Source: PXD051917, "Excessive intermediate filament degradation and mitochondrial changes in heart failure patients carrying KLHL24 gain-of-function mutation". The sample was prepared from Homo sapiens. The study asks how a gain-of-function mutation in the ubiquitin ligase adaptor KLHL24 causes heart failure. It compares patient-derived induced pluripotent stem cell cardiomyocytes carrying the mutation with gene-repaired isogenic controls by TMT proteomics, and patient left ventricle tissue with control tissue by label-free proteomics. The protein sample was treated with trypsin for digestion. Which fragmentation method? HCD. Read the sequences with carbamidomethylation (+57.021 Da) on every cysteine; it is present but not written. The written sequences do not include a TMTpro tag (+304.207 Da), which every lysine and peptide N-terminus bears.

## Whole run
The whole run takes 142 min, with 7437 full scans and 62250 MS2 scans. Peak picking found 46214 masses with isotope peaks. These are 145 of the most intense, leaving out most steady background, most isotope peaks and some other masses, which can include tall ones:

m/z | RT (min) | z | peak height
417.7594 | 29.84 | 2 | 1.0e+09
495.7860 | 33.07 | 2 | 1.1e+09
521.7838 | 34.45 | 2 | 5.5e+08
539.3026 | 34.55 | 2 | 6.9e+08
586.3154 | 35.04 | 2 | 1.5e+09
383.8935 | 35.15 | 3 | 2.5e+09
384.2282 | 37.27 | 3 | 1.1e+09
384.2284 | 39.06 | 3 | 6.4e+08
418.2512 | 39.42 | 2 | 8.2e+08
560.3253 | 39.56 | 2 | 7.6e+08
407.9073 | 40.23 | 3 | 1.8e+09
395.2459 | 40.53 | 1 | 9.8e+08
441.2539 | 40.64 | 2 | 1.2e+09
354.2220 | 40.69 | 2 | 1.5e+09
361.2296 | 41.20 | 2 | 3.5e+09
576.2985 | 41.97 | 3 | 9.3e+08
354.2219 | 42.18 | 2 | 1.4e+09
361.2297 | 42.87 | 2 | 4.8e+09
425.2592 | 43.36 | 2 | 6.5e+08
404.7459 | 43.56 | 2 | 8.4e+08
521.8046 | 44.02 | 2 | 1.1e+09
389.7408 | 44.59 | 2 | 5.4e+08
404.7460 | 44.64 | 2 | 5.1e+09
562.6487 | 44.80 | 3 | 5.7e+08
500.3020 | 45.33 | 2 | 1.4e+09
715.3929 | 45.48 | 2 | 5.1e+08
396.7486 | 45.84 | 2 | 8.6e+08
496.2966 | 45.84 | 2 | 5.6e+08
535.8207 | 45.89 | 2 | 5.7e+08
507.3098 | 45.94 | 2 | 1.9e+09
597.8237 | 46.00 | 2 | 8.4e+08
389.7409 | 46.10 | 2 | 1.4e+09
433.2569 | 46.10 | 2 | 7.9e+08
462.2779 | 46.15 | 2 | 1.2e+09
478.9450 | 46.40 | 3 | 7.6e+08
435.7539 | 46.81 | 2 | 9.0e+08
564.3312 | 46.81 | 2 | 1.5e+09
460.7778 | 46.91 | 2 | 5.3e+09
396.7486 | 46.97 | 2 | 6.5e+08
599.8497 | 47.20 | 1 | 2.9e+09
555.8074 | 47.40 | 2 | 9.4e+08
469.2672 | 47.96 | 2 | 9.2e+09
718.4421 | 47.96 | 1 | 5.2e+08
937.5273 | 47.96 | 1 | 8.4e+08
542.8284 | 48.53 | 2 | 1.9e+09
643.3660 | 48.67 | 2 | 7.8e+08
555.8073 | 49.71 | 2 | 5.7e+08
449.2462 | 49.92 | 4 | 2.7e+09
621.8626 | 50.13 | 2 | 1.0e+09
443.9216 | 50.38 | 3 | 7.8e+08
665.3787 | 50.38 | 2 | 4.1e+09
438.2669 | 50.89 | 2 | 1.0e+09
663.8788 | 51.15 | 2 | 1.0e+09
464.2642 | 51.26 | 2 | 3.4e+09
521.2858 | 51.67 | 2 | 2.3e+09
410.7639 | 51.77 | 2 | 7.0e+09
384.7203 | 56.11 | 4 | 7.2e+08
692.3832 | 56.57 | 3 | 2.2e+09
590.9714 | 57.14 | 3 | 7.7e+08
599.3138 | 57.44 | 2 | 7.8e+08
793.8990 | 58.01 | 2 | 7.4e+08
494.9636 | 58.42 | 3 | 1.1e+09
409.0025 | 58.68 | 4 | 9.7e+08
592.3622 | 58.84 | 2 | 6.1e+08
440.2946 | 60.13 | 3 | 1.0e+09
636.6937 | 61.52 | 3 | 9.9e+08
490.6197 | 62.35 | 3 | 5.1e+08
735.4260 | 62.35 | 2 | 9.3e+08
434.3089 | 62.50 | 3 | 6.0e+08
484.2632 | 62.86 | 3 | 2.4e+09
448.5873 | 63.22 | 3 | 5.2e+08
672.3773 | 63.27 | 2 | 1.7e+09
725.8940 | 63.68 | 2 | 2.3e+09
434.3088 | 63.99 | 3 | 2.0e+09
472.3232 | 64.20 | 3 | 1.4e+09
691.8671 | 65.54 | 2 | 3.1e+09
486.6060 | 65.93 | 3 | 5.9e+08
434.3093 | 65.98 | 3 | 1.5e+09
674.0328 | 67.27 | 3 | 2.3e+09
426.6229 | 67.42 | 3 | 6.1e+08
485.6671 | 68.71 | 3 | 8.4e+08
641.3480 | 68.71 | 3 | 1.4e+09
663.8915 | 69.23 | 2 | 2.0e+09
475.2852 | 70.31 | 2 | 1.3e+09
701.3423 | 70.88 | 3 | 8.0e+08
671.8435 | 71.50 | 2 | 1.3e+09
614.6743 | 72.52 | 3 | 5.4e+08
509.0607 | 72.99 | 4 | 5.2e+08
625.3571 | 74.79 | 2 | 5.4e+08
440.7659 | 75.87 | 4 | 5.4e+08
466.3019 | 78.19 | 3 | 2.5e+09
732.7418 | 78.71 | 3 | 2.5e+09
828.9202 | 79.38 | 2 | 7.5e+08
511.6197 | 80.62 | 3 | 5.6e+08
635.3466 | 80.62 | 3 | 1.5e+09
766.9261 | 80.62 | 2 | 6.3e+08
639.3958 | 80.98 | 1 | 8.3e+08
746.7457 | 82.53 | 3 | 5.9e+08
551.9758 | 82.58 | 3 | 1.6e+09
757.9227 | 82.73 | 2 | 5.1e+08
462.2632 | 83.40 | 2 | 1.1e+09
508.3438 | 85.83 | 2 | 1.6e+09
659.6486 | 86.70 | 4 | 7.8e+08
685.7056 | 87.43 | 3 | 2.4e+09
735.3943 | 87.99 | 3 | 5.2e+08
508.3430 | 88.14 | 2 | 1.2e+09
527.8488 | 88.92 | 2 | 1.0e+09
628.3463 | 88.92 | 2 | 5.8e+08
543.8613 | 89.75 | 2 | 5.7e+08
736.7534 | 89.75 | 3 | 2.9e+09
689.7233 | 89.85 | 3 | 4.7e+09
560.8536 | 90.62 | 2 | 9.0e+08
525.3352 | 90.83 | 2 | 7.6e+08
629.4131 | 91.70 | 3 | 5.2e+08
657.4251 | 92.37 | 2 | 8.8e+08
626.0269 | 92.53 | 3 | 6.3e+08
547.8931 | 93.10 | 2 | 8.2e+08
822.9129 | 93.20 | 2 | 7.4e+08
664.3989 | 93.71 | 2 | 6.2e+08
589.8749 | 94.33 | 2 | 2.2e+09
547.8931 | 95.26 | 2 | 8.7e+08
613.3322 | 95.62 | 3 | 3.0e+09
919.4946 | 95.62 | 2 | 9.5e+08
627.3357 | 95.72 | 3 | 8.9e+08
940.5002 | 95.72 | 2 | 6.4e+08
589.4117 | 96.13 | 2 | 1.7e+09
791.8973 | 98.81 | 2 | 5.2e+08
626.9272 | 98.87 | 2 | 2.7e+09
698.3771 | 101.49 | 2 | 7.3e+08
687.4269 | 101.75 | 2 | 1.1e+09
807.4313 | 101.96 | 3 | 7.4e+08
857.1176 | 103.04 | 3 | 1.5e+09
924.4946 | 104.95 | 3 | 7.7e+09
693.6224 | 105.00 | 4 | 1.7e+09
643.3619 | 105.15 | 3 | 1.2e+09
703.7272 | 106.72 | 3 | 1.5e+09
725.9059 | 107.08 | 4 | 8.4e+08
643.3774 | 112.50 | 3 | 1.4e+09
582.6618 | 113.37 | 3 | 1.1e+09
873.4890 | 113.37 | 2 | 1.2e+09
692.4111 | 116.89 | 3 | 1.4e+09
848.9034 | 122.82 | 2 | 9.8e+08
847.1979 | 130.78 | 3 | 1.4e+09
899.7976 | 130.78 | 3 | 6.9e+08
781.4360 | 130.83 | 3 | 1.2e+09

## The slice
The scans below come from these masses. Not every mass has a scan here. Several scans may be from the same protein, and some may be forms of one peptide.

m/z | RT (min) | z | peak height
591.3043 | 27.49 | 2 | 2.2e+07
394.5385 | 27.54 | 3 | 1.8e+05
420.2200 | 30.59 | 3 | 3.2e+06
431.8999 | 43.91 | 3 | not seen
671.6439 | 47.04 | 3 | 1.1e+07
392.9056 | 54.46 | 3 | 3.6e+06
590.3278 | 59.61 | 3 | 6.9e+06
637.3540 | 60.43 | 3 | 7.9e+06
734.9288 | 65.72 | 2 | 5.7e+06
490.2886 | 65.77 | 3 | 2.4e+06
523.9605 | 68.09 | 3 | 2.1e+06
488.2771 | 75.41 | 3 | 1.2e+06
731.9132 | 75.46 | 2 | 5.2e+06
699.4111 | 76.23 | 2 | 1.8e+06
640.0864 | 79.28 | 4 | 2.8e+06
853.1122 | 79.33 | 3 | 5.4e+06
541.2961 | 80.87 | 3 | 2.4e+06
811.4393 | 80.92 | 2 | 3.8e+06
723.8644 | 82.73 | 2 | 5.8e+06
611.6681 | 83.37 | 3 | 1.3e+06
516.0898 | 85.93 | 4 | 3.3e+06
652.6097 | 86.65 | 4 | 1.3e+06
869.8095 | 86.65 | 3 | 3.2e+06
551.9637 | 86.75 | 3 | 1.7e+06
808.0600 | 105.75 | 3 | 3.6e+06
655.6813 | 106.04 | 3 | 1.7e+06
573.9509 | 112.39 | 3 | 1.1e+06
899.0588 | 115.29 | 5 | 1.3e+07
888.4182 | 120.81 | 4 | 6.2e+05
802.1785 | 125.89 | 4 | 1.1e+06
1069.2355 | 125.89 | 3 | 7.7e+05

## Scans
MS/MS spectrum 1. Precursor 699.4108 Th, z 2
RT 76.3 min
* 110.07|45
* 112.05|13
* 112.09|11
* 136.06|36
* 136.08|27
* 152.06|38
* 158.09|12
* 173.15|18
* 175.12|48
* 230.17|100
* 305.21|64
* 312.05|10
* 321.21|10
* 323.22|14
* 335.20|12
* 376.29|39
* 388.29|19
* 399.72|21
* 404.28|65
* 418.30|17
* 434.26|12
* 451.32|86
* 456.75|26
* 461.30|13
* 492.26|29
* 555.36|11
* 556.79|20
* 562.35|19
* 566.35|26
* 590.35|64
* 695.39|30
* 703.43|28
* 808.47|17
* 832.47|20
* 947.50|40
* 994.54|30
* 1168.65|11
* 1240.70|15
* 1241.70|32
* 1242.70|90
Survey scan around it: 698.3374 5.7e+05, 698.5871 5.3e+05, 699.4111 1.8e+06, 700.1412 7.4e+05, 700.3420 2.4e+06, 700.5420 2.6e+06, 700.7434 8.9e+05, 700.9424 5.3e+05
Best hit: VGEIEDK, 0.99
Source protein: Golgin subfamily B member 1 (GOLGB1, Q14789)
Fragment ions: y1 451.32, y2 566.35, y3 695.39, y4 808.47, y6 994.54, b1 404.28, b2 461.30, b3 590.35, b4 703.43, b5 832.47, b6 947.50, a1 376.29, a3 562.35, whole tag 305.21

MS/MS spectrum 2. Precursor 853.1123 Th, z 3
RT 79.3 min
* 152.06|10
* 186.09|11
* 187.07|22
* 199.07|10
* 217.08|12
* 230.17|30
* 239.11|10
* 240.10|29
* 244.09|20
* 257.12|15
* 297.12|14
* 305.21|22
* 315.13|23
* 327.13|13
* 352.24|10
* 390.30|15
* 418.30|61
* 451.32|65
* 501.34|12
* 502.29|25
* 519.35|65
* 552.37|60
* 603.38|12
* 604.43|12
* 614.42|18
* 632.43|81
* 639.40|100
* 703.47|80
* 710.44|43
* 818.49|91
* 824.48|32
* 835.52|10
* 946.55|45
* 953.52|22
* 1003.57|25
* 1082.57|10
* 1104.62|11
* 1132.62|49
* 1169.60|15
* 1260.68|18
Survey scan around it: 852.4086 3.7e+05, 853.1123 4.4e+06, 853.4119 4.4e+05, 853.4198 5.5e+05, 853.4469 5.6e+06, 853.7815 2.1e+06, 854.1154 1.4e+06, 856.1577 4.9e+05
Best hit: ITIADQGEQQSEENASTK, 0.99
Source protein: DNA-directed RNA polymerase II subunit GRINL1A (POLR2M, P0CAP2)
Fragment ions: y1 451.32, y2 552.37, y3 639.40, y4 710.44, y5 824.48, y6 953.52, y7 1082.57, y8 1169.60, b1 418.30, b2 519.35, b3 632.43, b4 703.47, b5 818.49, b6 946.55, b7 1003.57, b8 1132.62, b9 1260.68, b2-H2O 501.34, b3-H2O 614.42, a1 390.30, a3 604.43, a8 1104.62, internal-QG 186.09, internal-AD 187.07, internal-SE-H2O 199.07, internal-SE 217.08, internal-DQ 244.09, internal-QQ 257.12, internal-ADQ 315.13, whole tag 305.21

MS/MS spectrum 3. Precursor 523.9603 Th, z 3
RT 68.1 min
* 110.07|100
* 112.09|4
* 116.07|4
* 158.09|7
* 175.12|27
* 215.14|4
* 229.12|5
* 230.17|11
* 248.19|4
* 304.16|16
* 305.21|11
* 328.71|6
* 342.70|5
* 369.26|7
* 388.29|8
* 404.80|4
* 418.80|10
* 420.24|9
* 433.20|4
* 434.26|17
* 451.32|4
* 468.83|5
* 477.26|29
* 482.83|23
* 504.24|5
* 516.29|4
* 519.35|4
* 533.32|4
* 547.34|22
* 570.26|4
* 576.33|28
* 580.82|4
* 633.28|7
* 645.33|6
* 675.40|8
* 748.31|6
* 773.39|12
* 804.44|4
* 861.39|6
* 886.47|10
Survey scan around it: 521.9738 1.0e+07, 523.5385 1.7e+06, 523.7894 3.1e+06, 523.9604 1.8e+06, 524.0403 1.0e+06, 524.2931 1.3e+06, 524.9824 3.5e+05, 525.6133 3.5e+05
Best hit: ELHLQENNIR, 0.99
Source protein: Leucine-rich repeat transmembrane protein FLRT3 (FLRT3, Q9NZU0)
Fragment ions: y1 175.12, y4 516.29, y5 645.33, y6 773.39, y7 886.47, b1 434.26, b2 547.34, b3^2+ 342.70, y1-NH3 158.09, a2 519.35, imm H 110.07, imm R-NH3 112.09, whole tag 305.21

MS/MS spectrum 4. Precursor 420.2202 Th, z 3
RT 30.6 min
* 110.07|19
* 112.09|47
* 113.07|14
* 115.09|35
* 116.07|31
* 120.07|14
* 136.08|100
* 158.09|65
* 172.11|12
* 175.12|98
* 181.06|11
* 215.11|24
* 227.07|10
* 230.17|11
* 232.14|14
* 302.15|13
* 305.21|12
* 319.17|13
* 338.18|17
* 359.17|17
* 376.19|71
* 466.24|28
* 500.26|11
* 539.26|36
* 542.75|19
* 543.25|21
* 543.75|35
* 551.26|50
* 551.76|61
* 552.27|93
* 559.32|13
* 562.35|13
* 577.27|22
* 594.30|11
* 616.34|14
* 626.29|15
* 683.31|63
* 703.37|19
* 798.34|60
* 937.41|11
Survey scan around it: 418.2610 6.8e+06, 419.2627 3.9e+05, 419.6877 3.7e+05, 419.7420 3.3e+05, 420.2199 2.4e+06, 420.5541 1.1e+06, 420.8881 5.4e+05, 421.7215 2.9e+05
Best hit: RDGSYGSGR, 0.99
Source protein: Serine/arginine-rich splicing factor 4 (SRSF4, Q08170)
Fragment ions: y1 175.12, y2 232.14, y3 319.17, y4 376.19, y5 539.26, y6 626.29, y7 683.31, y8 798.34, y1-NH3 158.09, y2-NH3 215.11, y3-NH3 302.15, y4-NH3 359.17, b2-NH3 559.32, b3-NH3 616.34, b4-NH3 703.37, imm R-NH3 112.09, imm Y 136.08, whole tag 305.21

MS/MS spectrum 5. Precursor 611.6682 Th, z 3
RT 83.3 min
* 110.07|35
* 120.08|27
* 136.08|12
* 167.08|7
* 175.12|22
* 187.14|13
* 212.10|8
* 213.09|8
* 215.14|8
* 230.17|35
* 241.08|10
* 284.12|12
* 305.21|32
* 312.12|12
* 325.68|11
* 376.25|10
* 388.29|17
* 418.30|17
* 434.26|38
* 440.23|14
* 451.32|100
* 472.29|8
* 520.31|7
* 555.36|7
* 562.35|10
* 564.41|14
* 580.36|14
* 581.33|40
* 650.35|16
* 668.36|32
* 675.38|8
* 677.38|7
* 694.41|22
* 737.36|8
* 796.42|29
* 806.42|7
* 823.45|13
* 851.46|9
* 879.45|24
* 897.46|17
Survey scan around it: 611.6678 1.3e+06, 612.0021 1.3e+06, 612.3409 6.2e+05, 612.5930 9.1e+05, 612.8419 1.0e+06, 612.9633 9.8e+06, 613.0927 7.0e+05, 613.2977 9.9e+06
Best hit: EFSQTLENEK, 0.99
Source protein: Golgin subfamily B member 1 (GOLGB1, Q14789)
Fragment ions: y1 451.32, y2 580.36, y3 694.41, y4 823.45, b1 434.26, b2 581.33, b3 668.36, b4 796.42, b5 897.46, y2-H2O 562.35, y3-NH3 677.38, y4-NH3 806.42, b3-H2O 650.35, b5-H2O 879.45, internal-TL-CO 187.14, internal-TL 215.14, imm F 120.08, whole tag 305.21

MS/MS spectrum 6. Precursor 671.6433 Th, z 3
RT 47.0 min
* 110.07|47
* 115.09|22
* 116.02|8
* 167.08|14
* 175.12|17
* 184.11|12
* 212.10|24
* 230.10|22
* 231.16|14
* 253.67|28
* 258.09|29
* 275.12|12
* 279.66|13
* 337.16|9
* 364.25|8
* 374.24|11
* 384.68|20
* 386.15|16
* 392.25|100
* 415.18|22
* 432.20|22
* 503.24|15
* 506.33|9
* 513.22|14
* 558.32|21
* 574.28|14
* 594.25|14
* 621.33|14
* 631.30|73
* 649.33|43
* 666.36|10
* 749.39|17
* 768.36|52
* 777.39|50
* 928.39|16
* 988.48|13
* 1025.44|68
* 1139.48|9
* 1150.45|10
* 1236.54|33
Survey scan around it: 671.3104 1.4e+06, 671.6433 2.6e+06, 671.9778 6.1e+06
Best hit: SPCQPNPCHGAAPCR, 0.99
Source protein: Agrin (AGRN, O00468)
Fragment ions: y1 175.12, y3 432.20, y4 503.24, y5 574.28, y6 631.30, y7 768.36, y7^2+ 384.68, y8 928.39, y9 1025.44, y9^2+ 513.22, y10 1139.48, y11 1236.54, b1 392.25, b3 649.33, b4 777.39, b6 988.48, y3-NH3 415.18, a1 364.25, a3 621.33, a4 749.39, internal-PN-CO 184.11, internal-PN 212.10, internal-PC-CO 230.10, internal-PC 258.09, internal-HGAA 337.16, internal-PCQ 386.15, internal-PCHGAA 594.25, imm H 110.07

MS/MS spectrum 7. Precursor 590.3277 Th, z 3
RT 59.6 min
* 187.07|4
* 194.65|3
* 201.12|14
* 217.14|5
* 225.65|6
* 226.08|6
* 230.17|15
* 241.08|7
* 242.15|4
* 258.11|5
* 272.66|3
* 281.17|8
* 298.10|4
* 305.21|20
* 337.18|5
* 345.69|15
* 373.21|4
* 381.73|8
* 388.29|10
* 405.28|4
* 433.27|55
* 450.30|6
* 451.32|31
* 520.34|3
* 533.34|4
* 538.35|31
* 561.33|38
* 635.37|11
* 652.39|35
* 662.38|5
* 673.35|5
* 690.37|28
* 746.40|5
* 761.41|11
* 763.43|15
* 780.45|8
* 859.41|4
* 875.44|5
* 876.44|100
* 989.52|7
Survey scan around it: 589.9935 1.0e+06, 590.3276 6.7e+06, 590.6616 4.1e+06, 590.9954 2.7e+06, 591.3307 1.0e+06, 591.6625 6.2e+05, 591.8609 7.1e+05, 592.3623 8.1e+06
Best hit: QQEADIQNSK, 0.99
Source protein: Golgin subfamily B member 1 (GOLGB1, Q14789)
Fragment ions: y1 451.32, y2 538.35, y3 652.39, y4 780.45, b1 433.27, b2 561.33, b3 690.37, b4 761.41, b5 876.44, b6 989.52, y2-H2O 520.34, y3-NH3 635.37, y4-NH3 763.43, y4-H2O^2+ 381.73, b3-NH3 673.35, b5-NH3 859.41, a1 405.28, a2 533.34, a3 662.38, internal-AD 187.07, internal-IQ 242.15, internal-QE 258.11, whole tag 305.21

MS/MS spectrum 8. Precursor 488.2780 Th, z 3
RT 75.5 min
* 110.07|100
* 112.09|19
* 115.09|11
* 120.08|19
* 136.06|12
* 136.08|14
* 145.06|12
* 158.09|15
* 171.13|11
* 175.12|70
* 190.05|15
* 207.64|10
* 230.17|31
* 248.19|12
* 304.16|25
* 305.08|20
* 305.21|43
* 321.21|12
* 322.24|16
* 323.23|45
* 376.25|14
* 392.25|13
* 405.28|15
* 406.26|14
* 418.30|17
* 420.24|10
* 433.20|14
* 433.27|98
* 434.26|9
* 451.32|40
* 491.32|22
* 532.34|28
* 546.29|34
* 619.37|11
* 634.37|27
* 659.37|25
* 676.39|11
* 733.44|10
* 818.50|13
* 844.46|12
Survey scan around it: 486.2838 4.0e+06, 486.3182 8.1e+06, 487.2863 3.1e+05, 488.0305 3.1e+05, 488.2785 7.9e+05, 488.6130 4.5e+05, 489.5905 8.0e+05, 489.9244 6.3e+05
Best hit: QVSGQLLEER, 0.99
Source protein: Mitotic spindle assembly checkpoint protein MAD1 (MAD1L1, Q9Y6D9)
Fragment ions: y1 175.12, y2 304.16, y3 433.20, y4 546.29, y5 659.37, y7 844.46, b1 433.27, b2 532.34, b3 619.37, b4 676.39, y1-NH3 158.09, a1 405.28, imm R-NH3 112.09, whole tag 305.21

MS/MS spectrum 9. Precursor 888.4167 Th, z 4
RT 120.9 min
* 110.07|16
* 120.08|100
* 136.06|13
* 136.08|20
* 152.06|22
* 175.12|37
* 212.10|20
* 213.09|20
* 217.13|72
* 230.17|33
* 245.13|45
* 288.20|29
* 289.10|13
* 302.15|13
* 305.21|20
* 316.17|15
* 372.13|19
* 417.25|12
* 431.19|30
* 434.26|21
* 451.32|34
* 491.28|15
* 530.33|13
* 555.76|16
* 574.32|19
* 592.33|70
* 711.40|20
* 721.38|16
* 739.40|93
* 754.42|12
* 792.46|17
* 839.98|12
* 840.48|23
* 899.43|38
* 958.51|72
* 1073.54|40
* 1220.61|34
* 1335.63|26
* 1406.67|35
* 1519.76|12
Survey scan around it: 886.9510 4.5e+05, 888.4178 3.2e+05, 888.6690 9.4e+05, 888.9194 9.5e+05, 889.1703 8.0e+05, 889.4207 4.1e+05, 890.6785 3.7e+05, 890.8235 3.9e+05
Best hit: EGTFCQTASGQDGSGPFLADFN(+0.98)GFSHLELR, 0.99
Source protein: Agrin (AGRN, O00468)
Fragment ions: y1 175.12, y2 288.20, y3 417.25, y4 530.33, y6 754.42, y8 958.51, y9 1073.54, y10 1220.61, y11 1335.63, y12 1406.67, y13 1519.76, b1 434.26, b2 491.28, b3 592.33, b4 739.40, b5 899.43, b3-H2O 574.32, b4-H2O 721.38, a4 711.40, internal-PF-CO 217.13, internal-PF 245.13, internal-CQ 289.10, internal-GPF 302.15, imm H 110.07, imm F 120.08, whole tag 305.21

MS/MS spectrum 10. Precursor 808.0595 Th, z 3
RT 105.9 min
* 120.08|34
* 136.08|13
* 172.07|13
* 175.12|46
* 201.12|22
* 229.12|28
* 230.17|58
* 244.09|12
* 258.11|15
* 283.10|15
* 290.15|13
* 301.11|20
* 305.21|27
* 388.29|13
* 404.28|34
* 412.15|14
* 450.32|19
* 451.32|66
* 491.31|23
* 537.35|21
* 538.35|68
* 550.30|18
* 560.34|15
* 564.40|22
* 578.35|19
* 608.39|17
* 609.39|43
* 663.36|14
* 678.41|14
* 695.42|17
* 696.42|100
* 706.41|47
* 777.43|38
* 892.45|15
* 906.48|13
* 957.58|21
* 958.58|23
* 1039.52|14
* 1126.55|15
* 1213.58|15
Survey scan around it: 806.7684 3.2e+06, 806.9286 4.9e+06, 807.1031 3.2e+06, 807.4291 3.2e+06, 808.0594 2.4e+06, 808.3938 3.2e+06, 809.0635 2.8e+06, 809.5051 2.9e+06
Best hit: VSSQAEDTSSSFDNLFIDR, 0.99
Source protein: DNA-directed RNA polymerase II subunit GRINL1A (POLR2M, P0CAP2)
Fragment ions: y1 175.12, y2 290.15, y4 550.30, y7 892.45, y8 1039.52, y9 1126.55, y10 1213.58, b1 404.28, b2 491.31, b3 578.35, b4 706.41, b5 777.43, b6 906.48, b3-H2O 560.34, a4 678.41, imm F 120.08, whole tag 305.21

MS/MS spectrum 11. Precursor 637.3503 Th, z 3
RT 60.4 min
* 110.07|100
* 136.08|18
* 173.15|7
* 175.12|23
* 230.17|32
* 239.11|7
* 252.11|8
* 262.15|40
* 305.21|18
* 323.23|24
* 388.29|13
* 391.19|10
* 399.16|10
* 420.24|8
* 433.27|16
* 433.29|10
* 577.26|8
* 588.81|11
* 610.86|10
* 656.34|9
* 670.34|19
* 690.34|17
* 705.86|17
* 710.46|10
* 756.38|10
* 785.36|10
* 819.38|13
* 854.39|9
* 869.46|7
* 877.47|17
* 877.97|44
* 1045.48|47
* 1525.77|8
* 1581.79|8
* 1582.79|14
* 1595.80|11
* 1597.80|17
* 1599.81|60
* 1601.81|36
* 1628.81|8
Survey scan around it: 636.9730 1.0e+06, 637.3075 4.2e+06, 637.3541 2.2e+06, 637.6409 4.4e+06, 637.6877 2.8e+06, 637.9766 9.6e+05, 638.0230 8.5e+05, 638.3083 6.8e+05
Best hit: QKPEEIGEESR, 0.90
Source protein: Golgin subfamily B member 1 (GOLGB1, Q14789)
Fragment ions: y1 175.12, y2 262.15, y3 391.19, y5 577.26, y6 690.34, y7 819.38, y9 1045.48, b1 433.27, b2^2+ 433.29, b5^2+ 610.86, y4-NH3^2+ 252.11, whole tag 305.21

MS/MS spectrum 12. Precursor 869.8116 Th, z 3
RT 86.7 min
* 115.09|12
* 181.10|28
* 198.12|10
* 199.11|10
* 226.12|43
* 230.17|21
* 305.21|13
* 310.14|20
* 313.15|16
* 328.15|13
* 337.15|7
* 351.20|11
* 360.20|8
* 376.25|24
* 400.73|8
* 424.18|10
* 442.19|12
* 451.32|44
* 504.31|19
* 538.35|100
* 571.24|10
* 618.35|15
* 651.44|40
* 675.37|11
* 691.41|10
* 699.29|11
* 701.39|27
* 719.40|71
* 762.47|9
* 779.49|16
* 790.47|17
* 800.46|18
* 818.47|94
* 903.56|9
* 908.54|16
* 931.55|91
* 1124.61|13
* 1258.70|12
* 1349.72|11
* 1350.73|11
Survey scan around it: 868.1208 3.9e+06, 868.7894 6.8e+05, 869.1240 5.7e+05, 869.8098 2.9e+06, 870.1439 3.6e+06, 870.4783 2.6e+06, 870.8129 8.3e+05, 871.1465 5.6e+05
Best hit: AQGGTVLPTEPQSEEQLSK, 0.99
Source protein: Golgin subfamily B member 1 (GOLGB1, Q14789)
Fragment ions: y1 451.32, y2 538.35, y3 651.44, y4 779.49, y5 908.54, y7 1124.61, y9 1349.72, y9^2+ 675.37, b1 376.25, b2 504.31, b4 618.35, b5 719.40, b6 818.47, b7 931.55, b10 1258.70, y4-NH3 762.47, b5-H2O 701.39, b6-H2O 800.46, a5 691.41, a6 790.47, a7 903.56, internal-PT-H2O 181.10, internal-PQ-CO 198.12, internal-PT 199.11, internal-PQ 226.12, internal-PTE-H2O 310.14, internal-PQS 313.15, internal-PTE 328.15, internal-EPQS 442.19, internal-PQSEE 571.24, internal-PQSEEQ 699.29, whole tag 305.21, y9 13C 1350.73

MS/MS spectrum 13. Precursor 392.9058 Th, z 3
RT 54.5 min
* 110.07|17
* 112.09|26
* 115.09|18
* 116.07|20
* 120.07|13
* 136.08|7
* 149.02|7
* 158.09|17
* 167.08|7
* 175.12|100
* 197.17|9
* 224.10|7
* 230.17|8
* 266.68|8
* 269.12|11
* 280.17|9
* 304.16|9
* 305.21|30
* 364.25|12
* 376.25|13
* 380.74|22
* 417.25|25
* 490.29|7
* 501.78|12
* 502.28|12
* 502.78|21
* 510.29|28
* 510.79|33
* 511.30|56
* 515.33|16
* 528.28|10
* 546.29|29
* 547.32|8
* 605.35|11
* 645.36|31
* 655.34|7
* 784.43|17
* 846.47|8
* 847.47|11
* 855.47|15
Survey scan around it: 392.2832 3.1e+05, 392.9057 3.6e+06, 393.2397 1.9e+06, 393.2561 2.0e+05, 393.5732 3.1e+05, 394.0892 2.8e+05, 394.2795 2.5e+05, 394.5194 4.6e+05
Best hit: ARVELER, 0.98
Source protein: Mitotic spindle assembly checkpoint protein MAD1 (MAD1L1, Q9Y6D9)
Fragment ions: y1 175.12, y2 304.16, y3 417.25, y4 546.29, y5 645.36, b1 376.25, b2^2+ 266.68, b4^2+ 380.74, y1-NH3 158.09, y4-H2O 528.28, y6-NH3 784.43, b2-NH3 515.33, imm R-NH3 112.09, whole tag 305.21

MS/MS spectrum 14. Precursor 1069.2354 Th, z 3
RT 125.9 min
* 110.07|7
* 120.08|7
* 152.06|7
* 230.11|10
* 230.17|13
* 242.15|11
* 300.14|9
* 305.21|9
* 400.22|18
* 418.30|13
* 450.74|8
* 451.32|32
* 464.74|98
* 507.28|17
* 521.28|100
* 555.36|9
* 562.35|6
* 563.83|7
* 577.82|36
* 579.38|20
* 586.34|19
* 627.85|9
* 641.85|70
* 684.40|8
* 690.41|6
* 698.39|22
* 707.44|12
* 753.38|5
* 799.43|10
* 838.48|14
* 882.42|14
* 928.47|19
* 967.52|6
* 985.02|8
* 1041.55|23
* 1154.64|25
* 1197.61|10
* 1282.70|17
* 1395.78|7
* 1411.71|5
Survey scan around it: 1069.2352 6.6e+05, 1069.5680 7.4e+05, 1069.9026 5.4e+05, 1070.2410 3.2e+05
Best hit: LHEDELLQLVTQADVETEMQQK, 0.99
Source protein: Golgin subfamily B member 1 (GOLGB1, Q14789)
Fragment ions: y1 451.32, y2 579.38, y3 707.44, y4 838.48, y5 967.52, y7 1197.61, y9 1411.71, b1 418.30, b2 555.36, b3 684.40, b4 799.43, b4^2+ 400.22, b5 928.47, b5^2+ 464.74, b6 1041.55, b6^2+ 521.28, b7 1154.64, b7^2+ 577.82, b8 1282.70, b8^2+ 641.85, b9 1395.78, b9^2+ 698.39, y2-NH3 562.35, y3-NH3 690.41, internal-TQ 230.11, internal-LQ 242.15, imm H 110.07, whole tag 305.21

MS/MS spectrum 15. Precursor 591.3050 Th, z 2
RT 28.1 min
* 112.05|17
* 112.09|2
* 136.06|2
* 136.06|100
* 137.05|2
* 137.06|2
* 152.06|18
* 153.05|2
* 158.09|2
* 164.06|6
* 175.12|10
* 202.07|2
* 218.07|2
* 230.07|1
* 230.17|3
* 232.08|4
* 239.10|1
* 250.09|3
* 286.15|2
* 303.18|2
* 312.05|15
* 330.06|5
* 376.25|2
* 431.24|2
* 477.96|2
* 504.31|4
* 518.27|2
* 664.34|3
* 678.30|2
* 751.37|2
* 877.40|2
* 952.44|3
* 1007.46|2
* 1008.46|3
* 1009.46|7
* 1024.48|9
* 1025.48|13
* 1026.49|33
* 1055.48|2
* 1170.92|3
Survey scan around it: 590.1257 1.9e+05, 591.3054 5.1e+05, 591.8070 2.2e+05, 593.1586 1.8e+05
Best hit: AQCSQQR, 0.90
Source protein: Agrin (AGRN, O00468)
Fragment ions: y1 175.12, y2 303.18, y3 431.24, y4 518.27, y5 678.30, b1 376.25, b2 504.31, b3 664.34, b4 751.37, y1-NH3 158.09, y2-NH3 286.15, imm R-NH3 112.09

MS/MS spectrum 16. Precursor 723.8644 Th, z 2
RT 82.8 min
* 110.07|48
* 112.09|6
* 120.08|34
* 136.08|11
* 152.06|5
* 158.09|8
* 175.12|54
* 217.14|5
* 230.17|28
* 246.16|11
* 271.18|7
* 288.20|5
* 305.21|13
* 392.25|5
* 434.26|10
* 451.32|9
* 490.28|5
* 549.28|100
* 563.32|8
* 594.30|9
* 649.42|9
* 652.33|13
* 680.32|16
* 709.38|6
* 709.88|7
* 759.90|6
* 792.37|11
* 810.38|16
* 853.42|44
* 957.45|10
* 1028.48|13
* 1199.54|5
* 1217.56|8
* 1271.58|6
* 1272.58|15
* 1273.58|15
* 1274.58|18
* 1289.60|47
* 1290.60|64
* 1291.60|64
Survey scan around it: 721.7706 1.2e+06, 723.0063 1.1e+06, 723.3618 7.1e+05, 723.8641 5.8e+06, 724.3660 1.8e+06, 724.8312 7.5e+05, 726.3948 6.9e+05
Best hit: not identified

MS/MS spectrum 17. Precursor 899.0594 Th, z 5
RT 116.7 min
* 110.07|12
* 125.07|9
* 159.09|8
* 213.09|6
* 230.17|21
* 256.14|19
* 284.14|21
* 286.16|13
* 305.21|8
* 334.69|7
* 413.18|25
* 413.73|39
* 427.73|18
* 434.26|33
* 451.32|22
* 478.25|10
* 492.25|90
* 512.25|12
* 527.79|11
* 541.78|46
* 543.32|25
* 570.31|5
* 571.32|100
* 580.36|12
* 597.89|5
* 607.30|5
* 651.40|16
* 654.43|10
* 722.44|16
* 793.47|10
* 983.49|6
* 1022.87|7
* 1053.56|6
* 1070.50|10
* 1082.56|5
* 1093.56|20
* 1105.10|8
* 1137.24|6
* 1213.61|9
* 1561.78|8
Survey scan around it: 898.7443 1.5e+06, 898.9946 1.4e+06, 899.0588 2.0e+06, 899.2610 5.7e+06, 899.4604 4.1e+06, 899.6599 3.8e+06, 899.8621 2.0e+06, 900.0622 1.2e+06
Best hit: EHPWEVMPDLYFYRDPEEIEKEEQAAAEK, 0.99
Source protein: Small ribosomal subunit protein uS2 (RPSA, P08865) (or a close relative)
Fragment ions: y1 451.32, y2 580.36, y3 651.40, y4 722.44, y5 793.47, y14^2+ 1105.10, y20^3+ 1022.87, y22^3+ 1093.56, y23^3+ 1137.24, b1 434.26, b2 571.32, b2^2+ 286.16, b3^2+ 334.69, b4^2+ 427.73, b5 983.49, b5^2+ 492.25, b6 1082.56, b6^2+ 541.78, b7^2+ 607.30, a2 543.32, internal-PD 213.09, internal-PW-CO 256.14, internal-PW 284.14, internal-PWE 413.18, internal-PWEV 512.25, imm H 110.07, imm W 159.09, whole tag 305.21

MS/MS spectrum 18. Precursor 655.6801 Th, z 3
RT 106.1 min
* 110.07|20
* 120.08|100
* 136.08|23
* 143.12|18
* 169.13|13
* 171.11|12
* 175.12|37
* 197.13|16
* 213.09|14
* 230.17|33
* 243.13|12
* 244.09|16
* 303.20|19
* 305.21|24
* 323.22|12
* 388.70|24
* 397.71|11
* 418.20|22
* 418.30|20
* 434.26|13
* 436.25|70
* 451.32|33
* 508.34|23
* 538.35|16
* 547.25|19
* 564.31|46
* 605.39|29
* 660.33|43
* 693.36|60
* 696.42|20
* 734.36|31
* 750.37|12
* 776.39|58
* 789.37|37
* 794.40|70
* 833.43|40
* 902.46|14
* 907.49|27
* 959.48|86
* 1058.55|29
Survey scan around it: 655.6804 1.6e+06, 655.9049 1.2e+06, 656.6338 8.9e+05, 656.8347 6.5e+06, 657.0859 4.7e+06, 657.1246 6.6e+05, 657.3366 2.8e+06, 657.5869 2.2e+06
Best hit: MQETLVGLELENER, 0.99
Source protein: Mitotic spindle assembly checkpoint protein MAD1 (MAD1L1, Q9Y6D9)
Fragment ions: y1 175.12, y3 418.20, y4 547.25, y5 660.33, y6 789.37, y7 902.46, y8 959.48, y9 1058.55, b1 436.25, b2 564.31, b3 693.36, b4 794.40, b5 907.49, b4-H2O 776.39, internal-GL-CO 143.12, internal-GL 171.11, internal-LE 243.13, internal-EN 244.09, whole tag 305.21

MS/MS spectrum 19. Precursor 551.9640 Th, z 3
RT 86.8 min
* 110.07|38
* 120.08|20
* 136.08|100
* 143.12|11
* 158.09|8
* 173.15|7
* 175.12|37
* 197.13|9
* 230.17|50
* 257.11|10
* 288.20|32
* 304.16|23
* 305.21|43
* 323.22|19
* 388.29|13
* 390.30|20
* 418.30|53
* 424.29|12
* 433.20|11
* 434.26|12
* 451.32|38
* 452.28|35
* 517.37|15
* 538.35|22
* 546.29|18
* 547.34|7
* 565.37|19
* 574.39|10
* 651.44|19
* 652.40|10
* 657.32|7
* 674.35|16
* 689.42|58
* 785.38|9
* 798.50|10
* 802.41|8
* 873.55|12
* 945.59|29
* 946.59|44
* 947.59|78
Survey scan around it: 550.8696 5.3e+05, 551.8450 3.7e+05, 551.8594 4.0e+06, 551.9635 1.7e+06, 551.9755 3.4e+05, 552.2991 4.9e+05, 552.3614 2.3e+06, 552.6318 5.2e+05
Best hit: IVGDYQQLEER, 0.99
Source protein: Golgin subfamily B member 1 (GOLGB1, Q14789)
Fragment ions: y1 175.12, y2 304.16, y3 433.20, y4 546.29, y5 674.35, y6 802.41, b1 418.30, b2 517.37, b3 574.39, b4 689.42, y1-NH3 158.09, y5-NH3 657.32, y6-NH3 785.38, a1 390.30, imm Y 136.08, whole tag 305.21

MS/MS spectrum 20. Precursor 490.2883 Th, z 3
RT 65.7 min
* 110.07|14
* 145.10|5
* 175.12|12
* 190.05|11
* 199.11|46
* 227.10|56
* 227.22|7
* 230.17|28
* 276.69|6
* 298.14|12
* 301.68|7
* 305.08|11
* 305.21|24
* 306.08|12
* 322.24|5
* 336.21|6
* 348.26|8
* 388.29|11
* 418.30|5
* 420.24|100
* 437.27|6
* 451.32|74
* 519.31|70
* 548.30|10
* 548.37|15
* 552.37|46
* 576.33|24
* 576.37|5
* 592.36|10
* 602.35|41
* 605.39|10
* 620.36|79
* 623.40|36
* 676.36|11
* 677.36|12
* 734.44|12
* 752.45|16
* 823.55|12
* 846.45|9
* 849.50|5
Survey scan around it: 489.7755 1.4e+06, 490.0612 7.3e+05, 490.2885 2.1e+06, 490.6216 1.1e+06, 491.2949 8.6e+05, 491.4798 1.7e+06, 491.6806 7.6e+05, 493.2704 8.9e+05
Best hit: DVTPEATK, 0.99
Source protein: Gephyrin (GPHN, Q9NQX3)
Fragment ions: y1 451.32, y2 552.37, y2^2+ 276.69, y3 623.40, y4 752.45, y5 849.50, b1 420.24, b2 519.31, b3 620.36, b5 846.45, y3-H2O 605.39, y4-H2O 734.44, b3-H2O 602.35, a3 592.36, internal-TP 199.11, internal-PE 227.10, internal-PEA 298.14, whole tag 305.21

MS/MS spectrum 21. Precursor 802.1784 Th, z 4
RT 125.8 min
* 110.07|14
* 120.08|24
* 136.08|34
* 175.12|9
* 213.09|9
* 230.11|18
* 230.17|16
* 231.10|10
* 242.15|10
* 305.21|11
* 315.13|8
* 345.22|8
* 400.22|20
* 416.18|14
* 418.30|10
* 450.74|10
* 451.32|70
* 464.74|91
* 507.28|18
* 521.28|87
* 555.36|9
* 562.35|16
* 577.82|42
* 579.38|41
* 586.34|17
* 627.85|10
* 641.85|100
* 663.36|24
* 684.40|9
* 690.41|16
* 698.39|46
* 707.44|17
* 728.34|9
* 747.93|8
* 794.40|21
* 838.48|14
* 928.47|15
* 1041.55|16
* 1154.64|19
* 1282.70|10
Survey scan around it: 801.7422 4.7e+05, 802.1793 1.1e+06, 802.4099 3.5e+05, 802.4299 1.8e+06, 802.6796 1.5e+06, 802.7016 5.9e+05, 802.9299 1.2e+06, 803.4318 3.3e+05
Same neutral mass as scan 14, at another charge and at about the same time. The peaks in common include that scan's b7^2+, b8, b8^2+, b9^2+, y1, y2, y3 and y4.
Best hit: LHEDELLQLVTQADVETEMQQK, 0.99
Source protein: Golgin subfamily B member 1 (GOLGB1, Q14789)
Fragment ions: y1 451.32, y2 579.38, y3 707.44, y4 838.48, b1 418.30, b2 555.36, b3 684.40, b4^2+ 400.22, b5 928.47, b5^2+ 464.74, b6 1041.55, b6^2+ 521.28, b7 1154.64, b7^2+ 577.82, b8 1282.70, b8^2+ 641.85, b9^2+ 698.39, b10^2+ 747.93, y2-NH3 562.35, y3-NH3 690.41, internal-ET-H2O 213.09, internal-TQ 230.11, internal-ET 231.10, internal-LQ 242.15, internal-QAD 315.13, internal-TQAD 416.18, imm H 110.07, whole tag 305.21

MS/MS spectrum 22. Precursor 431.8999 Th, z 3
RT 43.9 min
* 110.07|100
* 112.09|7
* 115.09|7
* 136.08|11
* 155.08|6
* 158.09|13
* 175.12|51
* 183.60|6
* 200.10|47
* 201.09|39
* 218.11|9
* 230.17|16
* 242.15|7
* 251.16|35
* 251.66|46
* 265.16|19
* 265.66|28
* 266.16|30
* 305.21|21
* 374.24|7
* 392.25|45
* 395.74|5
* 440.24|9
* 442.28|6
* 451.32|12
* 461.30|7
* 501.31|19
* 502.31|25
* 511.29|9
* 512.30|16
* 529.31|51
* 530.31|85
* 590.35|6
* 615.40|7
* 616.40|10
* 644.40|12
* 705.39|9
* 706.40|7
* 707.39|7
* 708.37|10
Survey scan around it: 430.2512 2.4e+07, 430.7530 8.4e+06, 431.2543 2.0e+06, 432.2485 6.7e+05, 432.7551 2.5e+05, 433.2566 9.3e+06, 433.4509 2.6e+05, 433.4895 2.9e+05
Best hit: VGETYHQR, 0.55
Source protein: PAN2-PAN3 deadenylation complex catalytic subunit PAN2 (PAN2, Q504Q3), if the peptide is right
Fragment ions: y1 175.12, y3 440.24, b2 461.30, b3 590.35, y1-NH3 158.09, imm H 110.07, imm R-NH3 112.09, imm Y 136.08, whole tag 305.21

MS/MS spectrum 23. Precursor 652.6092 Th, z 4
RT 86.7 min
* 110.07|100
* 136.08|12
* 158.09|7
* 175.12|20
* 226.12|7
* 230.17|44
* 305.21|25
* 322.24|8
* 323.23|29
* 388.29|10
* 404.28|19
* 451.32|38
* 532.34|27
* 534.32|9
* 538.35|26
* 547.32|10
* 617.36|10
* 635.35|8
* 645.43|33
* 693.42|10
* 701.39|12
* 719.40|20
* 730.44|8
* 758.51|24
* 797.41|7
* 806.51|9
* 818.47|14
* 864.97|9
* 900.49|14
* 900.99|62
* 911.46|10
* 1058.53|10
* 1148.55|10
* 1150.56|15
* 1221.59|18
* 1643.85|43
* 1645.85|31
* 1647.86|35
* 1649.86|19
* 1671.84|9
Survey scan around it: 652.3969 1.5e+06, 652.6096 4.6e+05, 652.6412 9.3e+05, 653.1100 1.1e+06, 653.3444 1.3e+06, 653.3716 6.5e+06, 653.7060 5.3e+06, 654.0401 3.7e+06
Same neutral mass as scan 12, at another charge and at about the same time. Shared peaks include scan 12's b5, b6, y1 and y2.
Best hit: AQGGTVLPTEPQSEEQLSK, 0.60
Source protein: Golgin subfamily B member 1 (GOLGB1, Q14789), if the peptide is right
Fragment ions: y1 451.32, y2 538.35, b5 719.40, b6 818.47, b5-H2O 701.39, whole tag 305.21
Apparently also in the isolation window: KYFNSYTLTGR (3+, m/z 653.37): y1 175.12, y5 547.32, y7 797.41, y8 911.46, y9 1058.53, y10 1221.59

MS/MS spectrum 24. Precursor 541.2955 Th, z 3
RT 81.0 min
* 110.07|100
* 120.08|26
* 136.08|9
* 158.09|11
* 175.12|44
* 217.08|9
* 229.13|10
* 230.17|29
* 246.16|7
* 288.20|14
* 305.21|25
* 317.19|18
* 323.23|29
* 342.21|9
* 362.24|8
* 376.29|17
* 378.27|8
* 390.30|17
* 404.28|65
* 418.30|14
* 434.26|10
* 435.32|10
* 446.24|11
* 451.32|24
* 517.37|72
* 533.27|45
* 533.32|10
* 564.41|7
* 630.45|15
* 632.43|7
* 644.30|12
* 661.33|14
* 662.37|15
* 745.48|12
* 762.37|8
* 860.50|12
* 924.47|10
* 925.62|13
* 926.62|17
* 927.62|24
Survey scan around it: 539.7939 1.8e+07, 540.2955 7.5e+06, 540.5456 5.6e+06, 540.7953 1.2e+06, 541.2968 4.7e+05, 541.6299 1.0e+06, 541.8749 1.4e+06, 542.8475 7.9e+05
Best hit: VLLDDTQSEAAR, 0.99
Source protein: Golgin subfamily B member 1 (GOLGB1, Q14789)
Fragment ions: y1 175.12, y2 246.16, y3 317.19, y4 446.24, y5 533.27, y6 661.33, y7 762.37, b1 404.28, b2 517.37, b3 630.45, b4 745.48, b5 860.50, y1-NH3 158.09, y2-NH3 229.13, y6-NH3 644.30, a1 376.29, internal-DT 217.08, whole tag 305.21

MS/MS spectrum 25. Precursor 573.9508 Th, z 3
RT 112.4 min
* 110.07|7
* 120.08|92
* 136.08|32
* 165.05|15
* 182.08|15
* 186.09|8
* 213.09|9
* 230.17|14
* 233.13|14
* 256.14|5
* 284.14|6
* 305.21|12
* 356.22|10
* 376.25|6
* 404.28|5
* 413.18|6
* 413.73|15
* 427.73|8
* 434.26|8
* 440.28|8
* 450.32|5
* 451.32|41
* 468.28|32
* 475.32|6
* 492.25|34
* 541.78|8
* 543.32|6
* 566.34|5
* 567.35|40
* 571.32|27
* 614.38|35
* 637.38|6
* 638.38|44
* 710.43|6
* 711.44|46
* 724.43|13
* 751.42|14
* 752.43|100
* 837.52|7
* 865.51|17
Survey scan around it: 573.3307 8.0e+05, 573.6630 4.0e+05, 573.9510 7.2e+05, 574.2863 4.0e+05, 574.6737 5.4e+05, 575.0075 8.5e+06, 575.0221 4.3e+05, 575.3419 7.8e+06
Against scan 17, this peptide measures about 2771.43 Da lighter. Recurring here: scan 17's b1, b2, b4^2+, b5^2+ and b6^2+.
Best hit: EHPWEVMPDLY, 0.99
Source protein: Small ribosomal subunit protein uS2 (RPSA, P08865) (or a close relative)
Fragment ions: y1 182.08, b1 434.26, b2 571.32, b4^2+ 427.73, b5^2+ 492.25, b6^2+ 541.78, a2 543.32, imm H 110.07, imm Y 136.08, whole tag 305.21

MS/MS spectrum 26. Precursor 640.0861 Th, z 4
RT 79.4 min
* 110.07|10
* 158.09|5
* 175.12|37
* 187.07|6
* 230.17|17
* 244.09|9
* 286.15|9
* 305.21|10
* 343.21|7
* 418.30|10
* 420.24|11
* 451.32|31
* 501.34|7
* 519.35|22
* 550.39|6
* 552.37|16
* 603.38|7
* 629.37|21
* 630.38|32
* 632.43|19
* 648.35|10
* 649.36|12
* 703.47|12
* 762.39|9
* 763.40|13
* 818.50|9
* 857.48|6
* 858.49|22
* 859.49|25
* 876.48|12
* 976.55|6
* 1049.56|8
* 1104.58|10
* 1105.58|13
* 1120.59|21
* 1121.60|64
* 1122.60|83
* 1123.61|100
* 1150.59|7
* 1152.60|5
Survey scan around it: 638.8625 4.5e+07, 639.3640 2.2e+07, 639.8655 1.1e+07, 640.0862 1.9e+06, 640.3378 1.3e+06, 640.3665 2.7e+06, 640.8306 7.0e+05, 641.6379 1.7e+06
Same neutral mass as scan 2, at another charge and at about the same time. The peaks in common include scan 2's b1, b2, b3, b4, b5, y1 and y2.
Best hit: ITIADQGEQQSEENASTK, 0.90
Source protein: DNA-directed RNA polymerase II subunit GRINL1A (POLR2M, P0CAP2)
Fragment ions: y1 451.32, y2 552.37, b1 418.30, b2 519.35, b3 632.43, b4 703.47, b5 818.50, b2-H2O 501.34, whole tag 305.21

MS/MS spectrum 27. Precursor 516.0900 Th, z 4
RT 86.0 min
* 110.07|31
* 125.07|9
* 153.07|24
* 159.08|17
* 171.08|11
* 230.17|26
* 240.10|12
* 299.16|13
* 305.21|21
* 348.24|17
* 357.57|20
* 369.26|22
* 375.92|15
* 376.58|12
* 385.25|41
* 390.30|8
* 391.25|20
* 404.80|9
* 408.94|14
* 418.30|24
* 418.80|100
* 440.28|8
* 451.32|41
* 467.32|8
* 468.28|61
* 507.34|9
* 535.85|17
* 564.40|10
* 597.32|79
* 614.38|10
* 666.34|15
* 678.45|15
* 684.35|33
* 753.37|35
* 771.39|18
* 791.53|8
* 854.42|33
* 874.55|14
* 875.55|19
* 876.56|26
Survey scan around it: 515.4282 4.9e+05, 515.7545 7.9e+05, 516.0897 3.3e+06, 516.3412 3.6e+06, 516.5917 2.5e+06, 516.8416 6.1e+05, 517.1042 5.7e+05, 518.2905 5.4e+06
Best hit: KVPHTVLNLK, 0.99
Source protein: Agrin (AGRN, O00468)
Fragment ions: y1 451.32, y2 564.40, y3 678.45, y4 791.53, b1^2+ 369.26, b2^2+ 418.80, b3^2+ 467.32, b4^2+ 535.85, b4^3+ 357.57, b5^3+ 391.25, imm H 110.07, whole tag 305.21

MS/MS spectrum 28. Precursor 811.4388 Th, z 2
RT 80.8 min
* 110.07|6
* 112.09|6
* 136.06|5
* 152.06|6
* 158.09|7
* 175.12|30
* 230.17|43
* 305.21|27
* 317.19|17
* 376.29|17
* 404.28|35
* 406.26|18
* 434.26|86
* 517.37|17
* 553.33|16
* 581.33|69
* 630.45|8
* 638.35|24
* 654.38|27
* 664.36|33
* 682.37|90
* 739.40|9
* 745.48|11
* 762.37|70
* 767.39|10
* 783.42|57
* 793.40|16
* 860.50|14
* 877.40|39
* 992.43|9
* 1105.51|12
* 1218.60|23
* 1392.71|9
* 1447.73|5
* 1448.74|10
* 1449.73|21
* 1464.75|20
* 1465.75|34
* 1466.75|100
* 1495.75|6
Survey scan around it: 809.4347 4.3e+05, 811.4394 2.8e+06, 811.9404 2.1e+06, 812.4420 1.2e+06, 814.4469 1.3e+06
Same neutral mass as scan 24, in a different charge state and at about the same time. Shared peaks include scan 24's b1, b2, b3, b4, b5, y1, y3 and y7.
Best hit: VLLDDTQSEAAR, 0.99
Source protein: Golgin subfamily B member 1 (GOLGB1, Q14789)
Fragment ions: y1 175.12, y3 317.19, y7 762.37, y8 877.40, y9 992.43, y10 1105.51, y11 1218.60, b1 404.28, b2 517.37, b3 630.45, b4 745.48, b5 860.50, y1-NH3 158.09, a1 376.29, imm R-NH3 112.09, whole tag 305.21

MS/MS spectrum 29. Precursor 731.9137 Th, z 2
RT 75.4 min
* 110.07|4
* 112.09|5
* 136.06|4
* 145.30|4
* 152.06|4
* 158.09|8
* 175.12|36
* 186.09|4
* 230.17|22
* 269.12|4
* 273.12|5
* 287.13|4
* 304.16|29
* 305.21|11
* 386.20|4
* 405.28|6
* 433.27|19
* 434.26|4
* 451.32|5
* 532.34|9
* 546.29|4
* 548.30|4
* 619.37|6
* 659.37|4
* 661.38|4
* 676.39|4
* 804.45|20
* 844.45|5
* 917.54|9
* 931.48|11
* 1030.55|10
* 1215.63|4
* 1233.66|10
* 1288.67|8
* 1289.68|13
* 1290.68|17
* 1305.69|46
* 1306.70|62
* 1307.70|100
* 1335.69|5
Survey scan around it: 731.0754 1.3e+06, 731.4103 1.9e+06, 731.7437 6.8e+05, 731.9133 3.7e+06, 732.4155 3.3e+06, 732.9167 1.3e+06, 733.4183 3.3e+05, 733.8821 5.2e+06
Same neutral mass as scan 8, at another charge and at about the same time. Shared peaks include scan 8's b2, b3, b4, y1, y2, y4, y5 and y7.
Best hit: QVSGQLLEER, 0.99
Source protein: Mitotic spindle assembly checkpoint protein MAD1 (MAD1L1, Q9Y6D9)
Fragment ions: y1 175.12, y2 304.16, y4 546.29, y5 659.37, y7 844.45, y8 931.48, y9 1030.55, b1 433.27, b2 532.34, b3 619.37, b4 676.39, b5 804.45, b6 917.54, y1-NH3 158.09, y2-NH3 287.13, a1 405.28, internal-SGQ 273.12, internal-SGQL 386.20, imm R-NH3 112.09, whole tag 305.21

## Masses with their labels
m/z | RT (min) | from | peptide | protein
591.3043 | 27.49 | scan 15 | AQCSQQR | AGRN
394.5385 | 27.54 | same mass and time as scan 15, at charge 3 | AQCSQQR | AGRN
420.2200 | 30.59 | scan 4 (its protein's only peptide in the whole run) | RDGSYGSGR | SRSF4 (rests on one peptide)
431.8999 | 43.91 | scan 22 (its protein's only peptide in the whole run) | VGETYHQR (uncertain) | PAN2, if the peptide is right (rests on one peptide)
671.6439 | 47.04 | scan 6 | SPCQPNPCHGAAPCR | AGRN
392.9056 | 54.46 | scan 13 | ARVELER | MAD1L1
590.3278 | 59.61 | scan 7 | QQEADIQNSK | GOLGB1
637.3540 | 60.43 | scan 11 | QKPEEIGEESR | GOLGB1
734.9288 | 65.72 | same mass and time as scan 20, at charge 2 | DVTPEATK | GPHN
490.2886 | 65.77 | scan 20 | DVTPEATK | GPHN
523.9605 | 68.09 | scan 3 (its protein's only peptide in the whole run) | ELHLQENNIR | FLRT3 (rests on one peptide)
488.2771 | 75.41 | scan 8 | QVSGQLLEER | MAD1L1
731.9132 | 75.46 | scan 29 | QVSGQLLEER | MAD1L1
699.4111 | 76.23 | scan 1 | VGEIEDK | GOLGB1
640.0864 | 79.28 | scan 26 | ITIADQGEQQSEENASTK | POLR2M
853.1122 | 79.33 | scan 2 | ITIADQGEQQSEENASTK | POLR2M
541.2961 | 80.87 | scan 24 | VLLDDTQSEAAR | GOLGB1
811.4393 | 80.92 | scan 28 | VLLDDTQSEAAR | GOLGB1
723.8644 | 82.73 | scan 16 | unknown | -
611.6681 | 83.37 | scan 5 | EFSQTLENEK | GOLGB1
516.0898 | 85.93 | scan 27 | KVPHTVLNLK | AGRN
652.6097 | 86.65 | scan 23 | AQGGTVLPTEPQSEEQLSK (uncertain) | GOLGB1, if the peptide is right
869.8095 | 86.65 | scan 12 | AQGGTVLPTEPQSEEQLSK | GOLGB1
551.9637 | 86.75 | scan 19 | IVGDYQQLEER | GOLGB1
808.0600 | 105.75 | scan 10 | VSSQAEDTSSSFDNLFIDR | POLR2M
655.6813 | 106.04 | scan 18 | MQETLVGLELENER | MAD1L1
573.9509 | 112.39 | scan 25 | EHPWEVMPDLY | RPSA (or a close relative)
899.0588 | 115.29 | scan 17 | EHPWEVMPDLYFYRDPEEIEKEEQAAAEK | RPSA (or a close relative)
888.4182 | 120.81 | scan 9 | EGTFCQTASGQDGSGPFLADFN(+0.98)GFSHLELR | AGRN
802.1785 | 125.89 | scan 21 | LHEDELLQLVTQADVETEMQQK | GOLGB1
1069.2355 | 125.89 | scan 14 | LHEDELLQLVTQADVETEMQQK | GOLGB1

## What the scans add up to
- Scans 1, 5, 7, 11, 12, 14, 19, 21, 24 and 28: 8 peptides of Golgin subfamily B member 1 (GOLGB1, Q14789). These scans cover residues 116-134, 232-253, 1466-1476, 1861-1870, 2082-2093, 2344-2353, 2476-2486 and 2673-2679 of its 3259 residues. Scan 23 may belong here too.
- Scans 2, 10 and 26: 2 peptides of DNA-directed RNA polymerase II subunit GRINL1A (POLR2M, P0CAP2). These scans cover residues 177-195 and 199-216 of its 368 residues.
- Scans 6, 9, 15 and 27: 4 peptides of Agrin (AGRN, O00468). These scans cover residues 226-232, 1590-1604, 1620-1649 and 1755-1764 of its 2068 residues.
- Scans 8, 13, 18 and 29: 3 peptides of Mitotic spindle assembly checkpoint protein MAD1 (MAD1L1, Q9Y6D9). These scans cover residues 81-87, 296-309 and 375-384 of its 718 residues.
- Scans 17 and 25: 2 peptides of Small ribosomal subunit protein uS2 (RPSA, P08865). These scans cover residues 192-220 of its 295 residues. Each could also come from a close relative.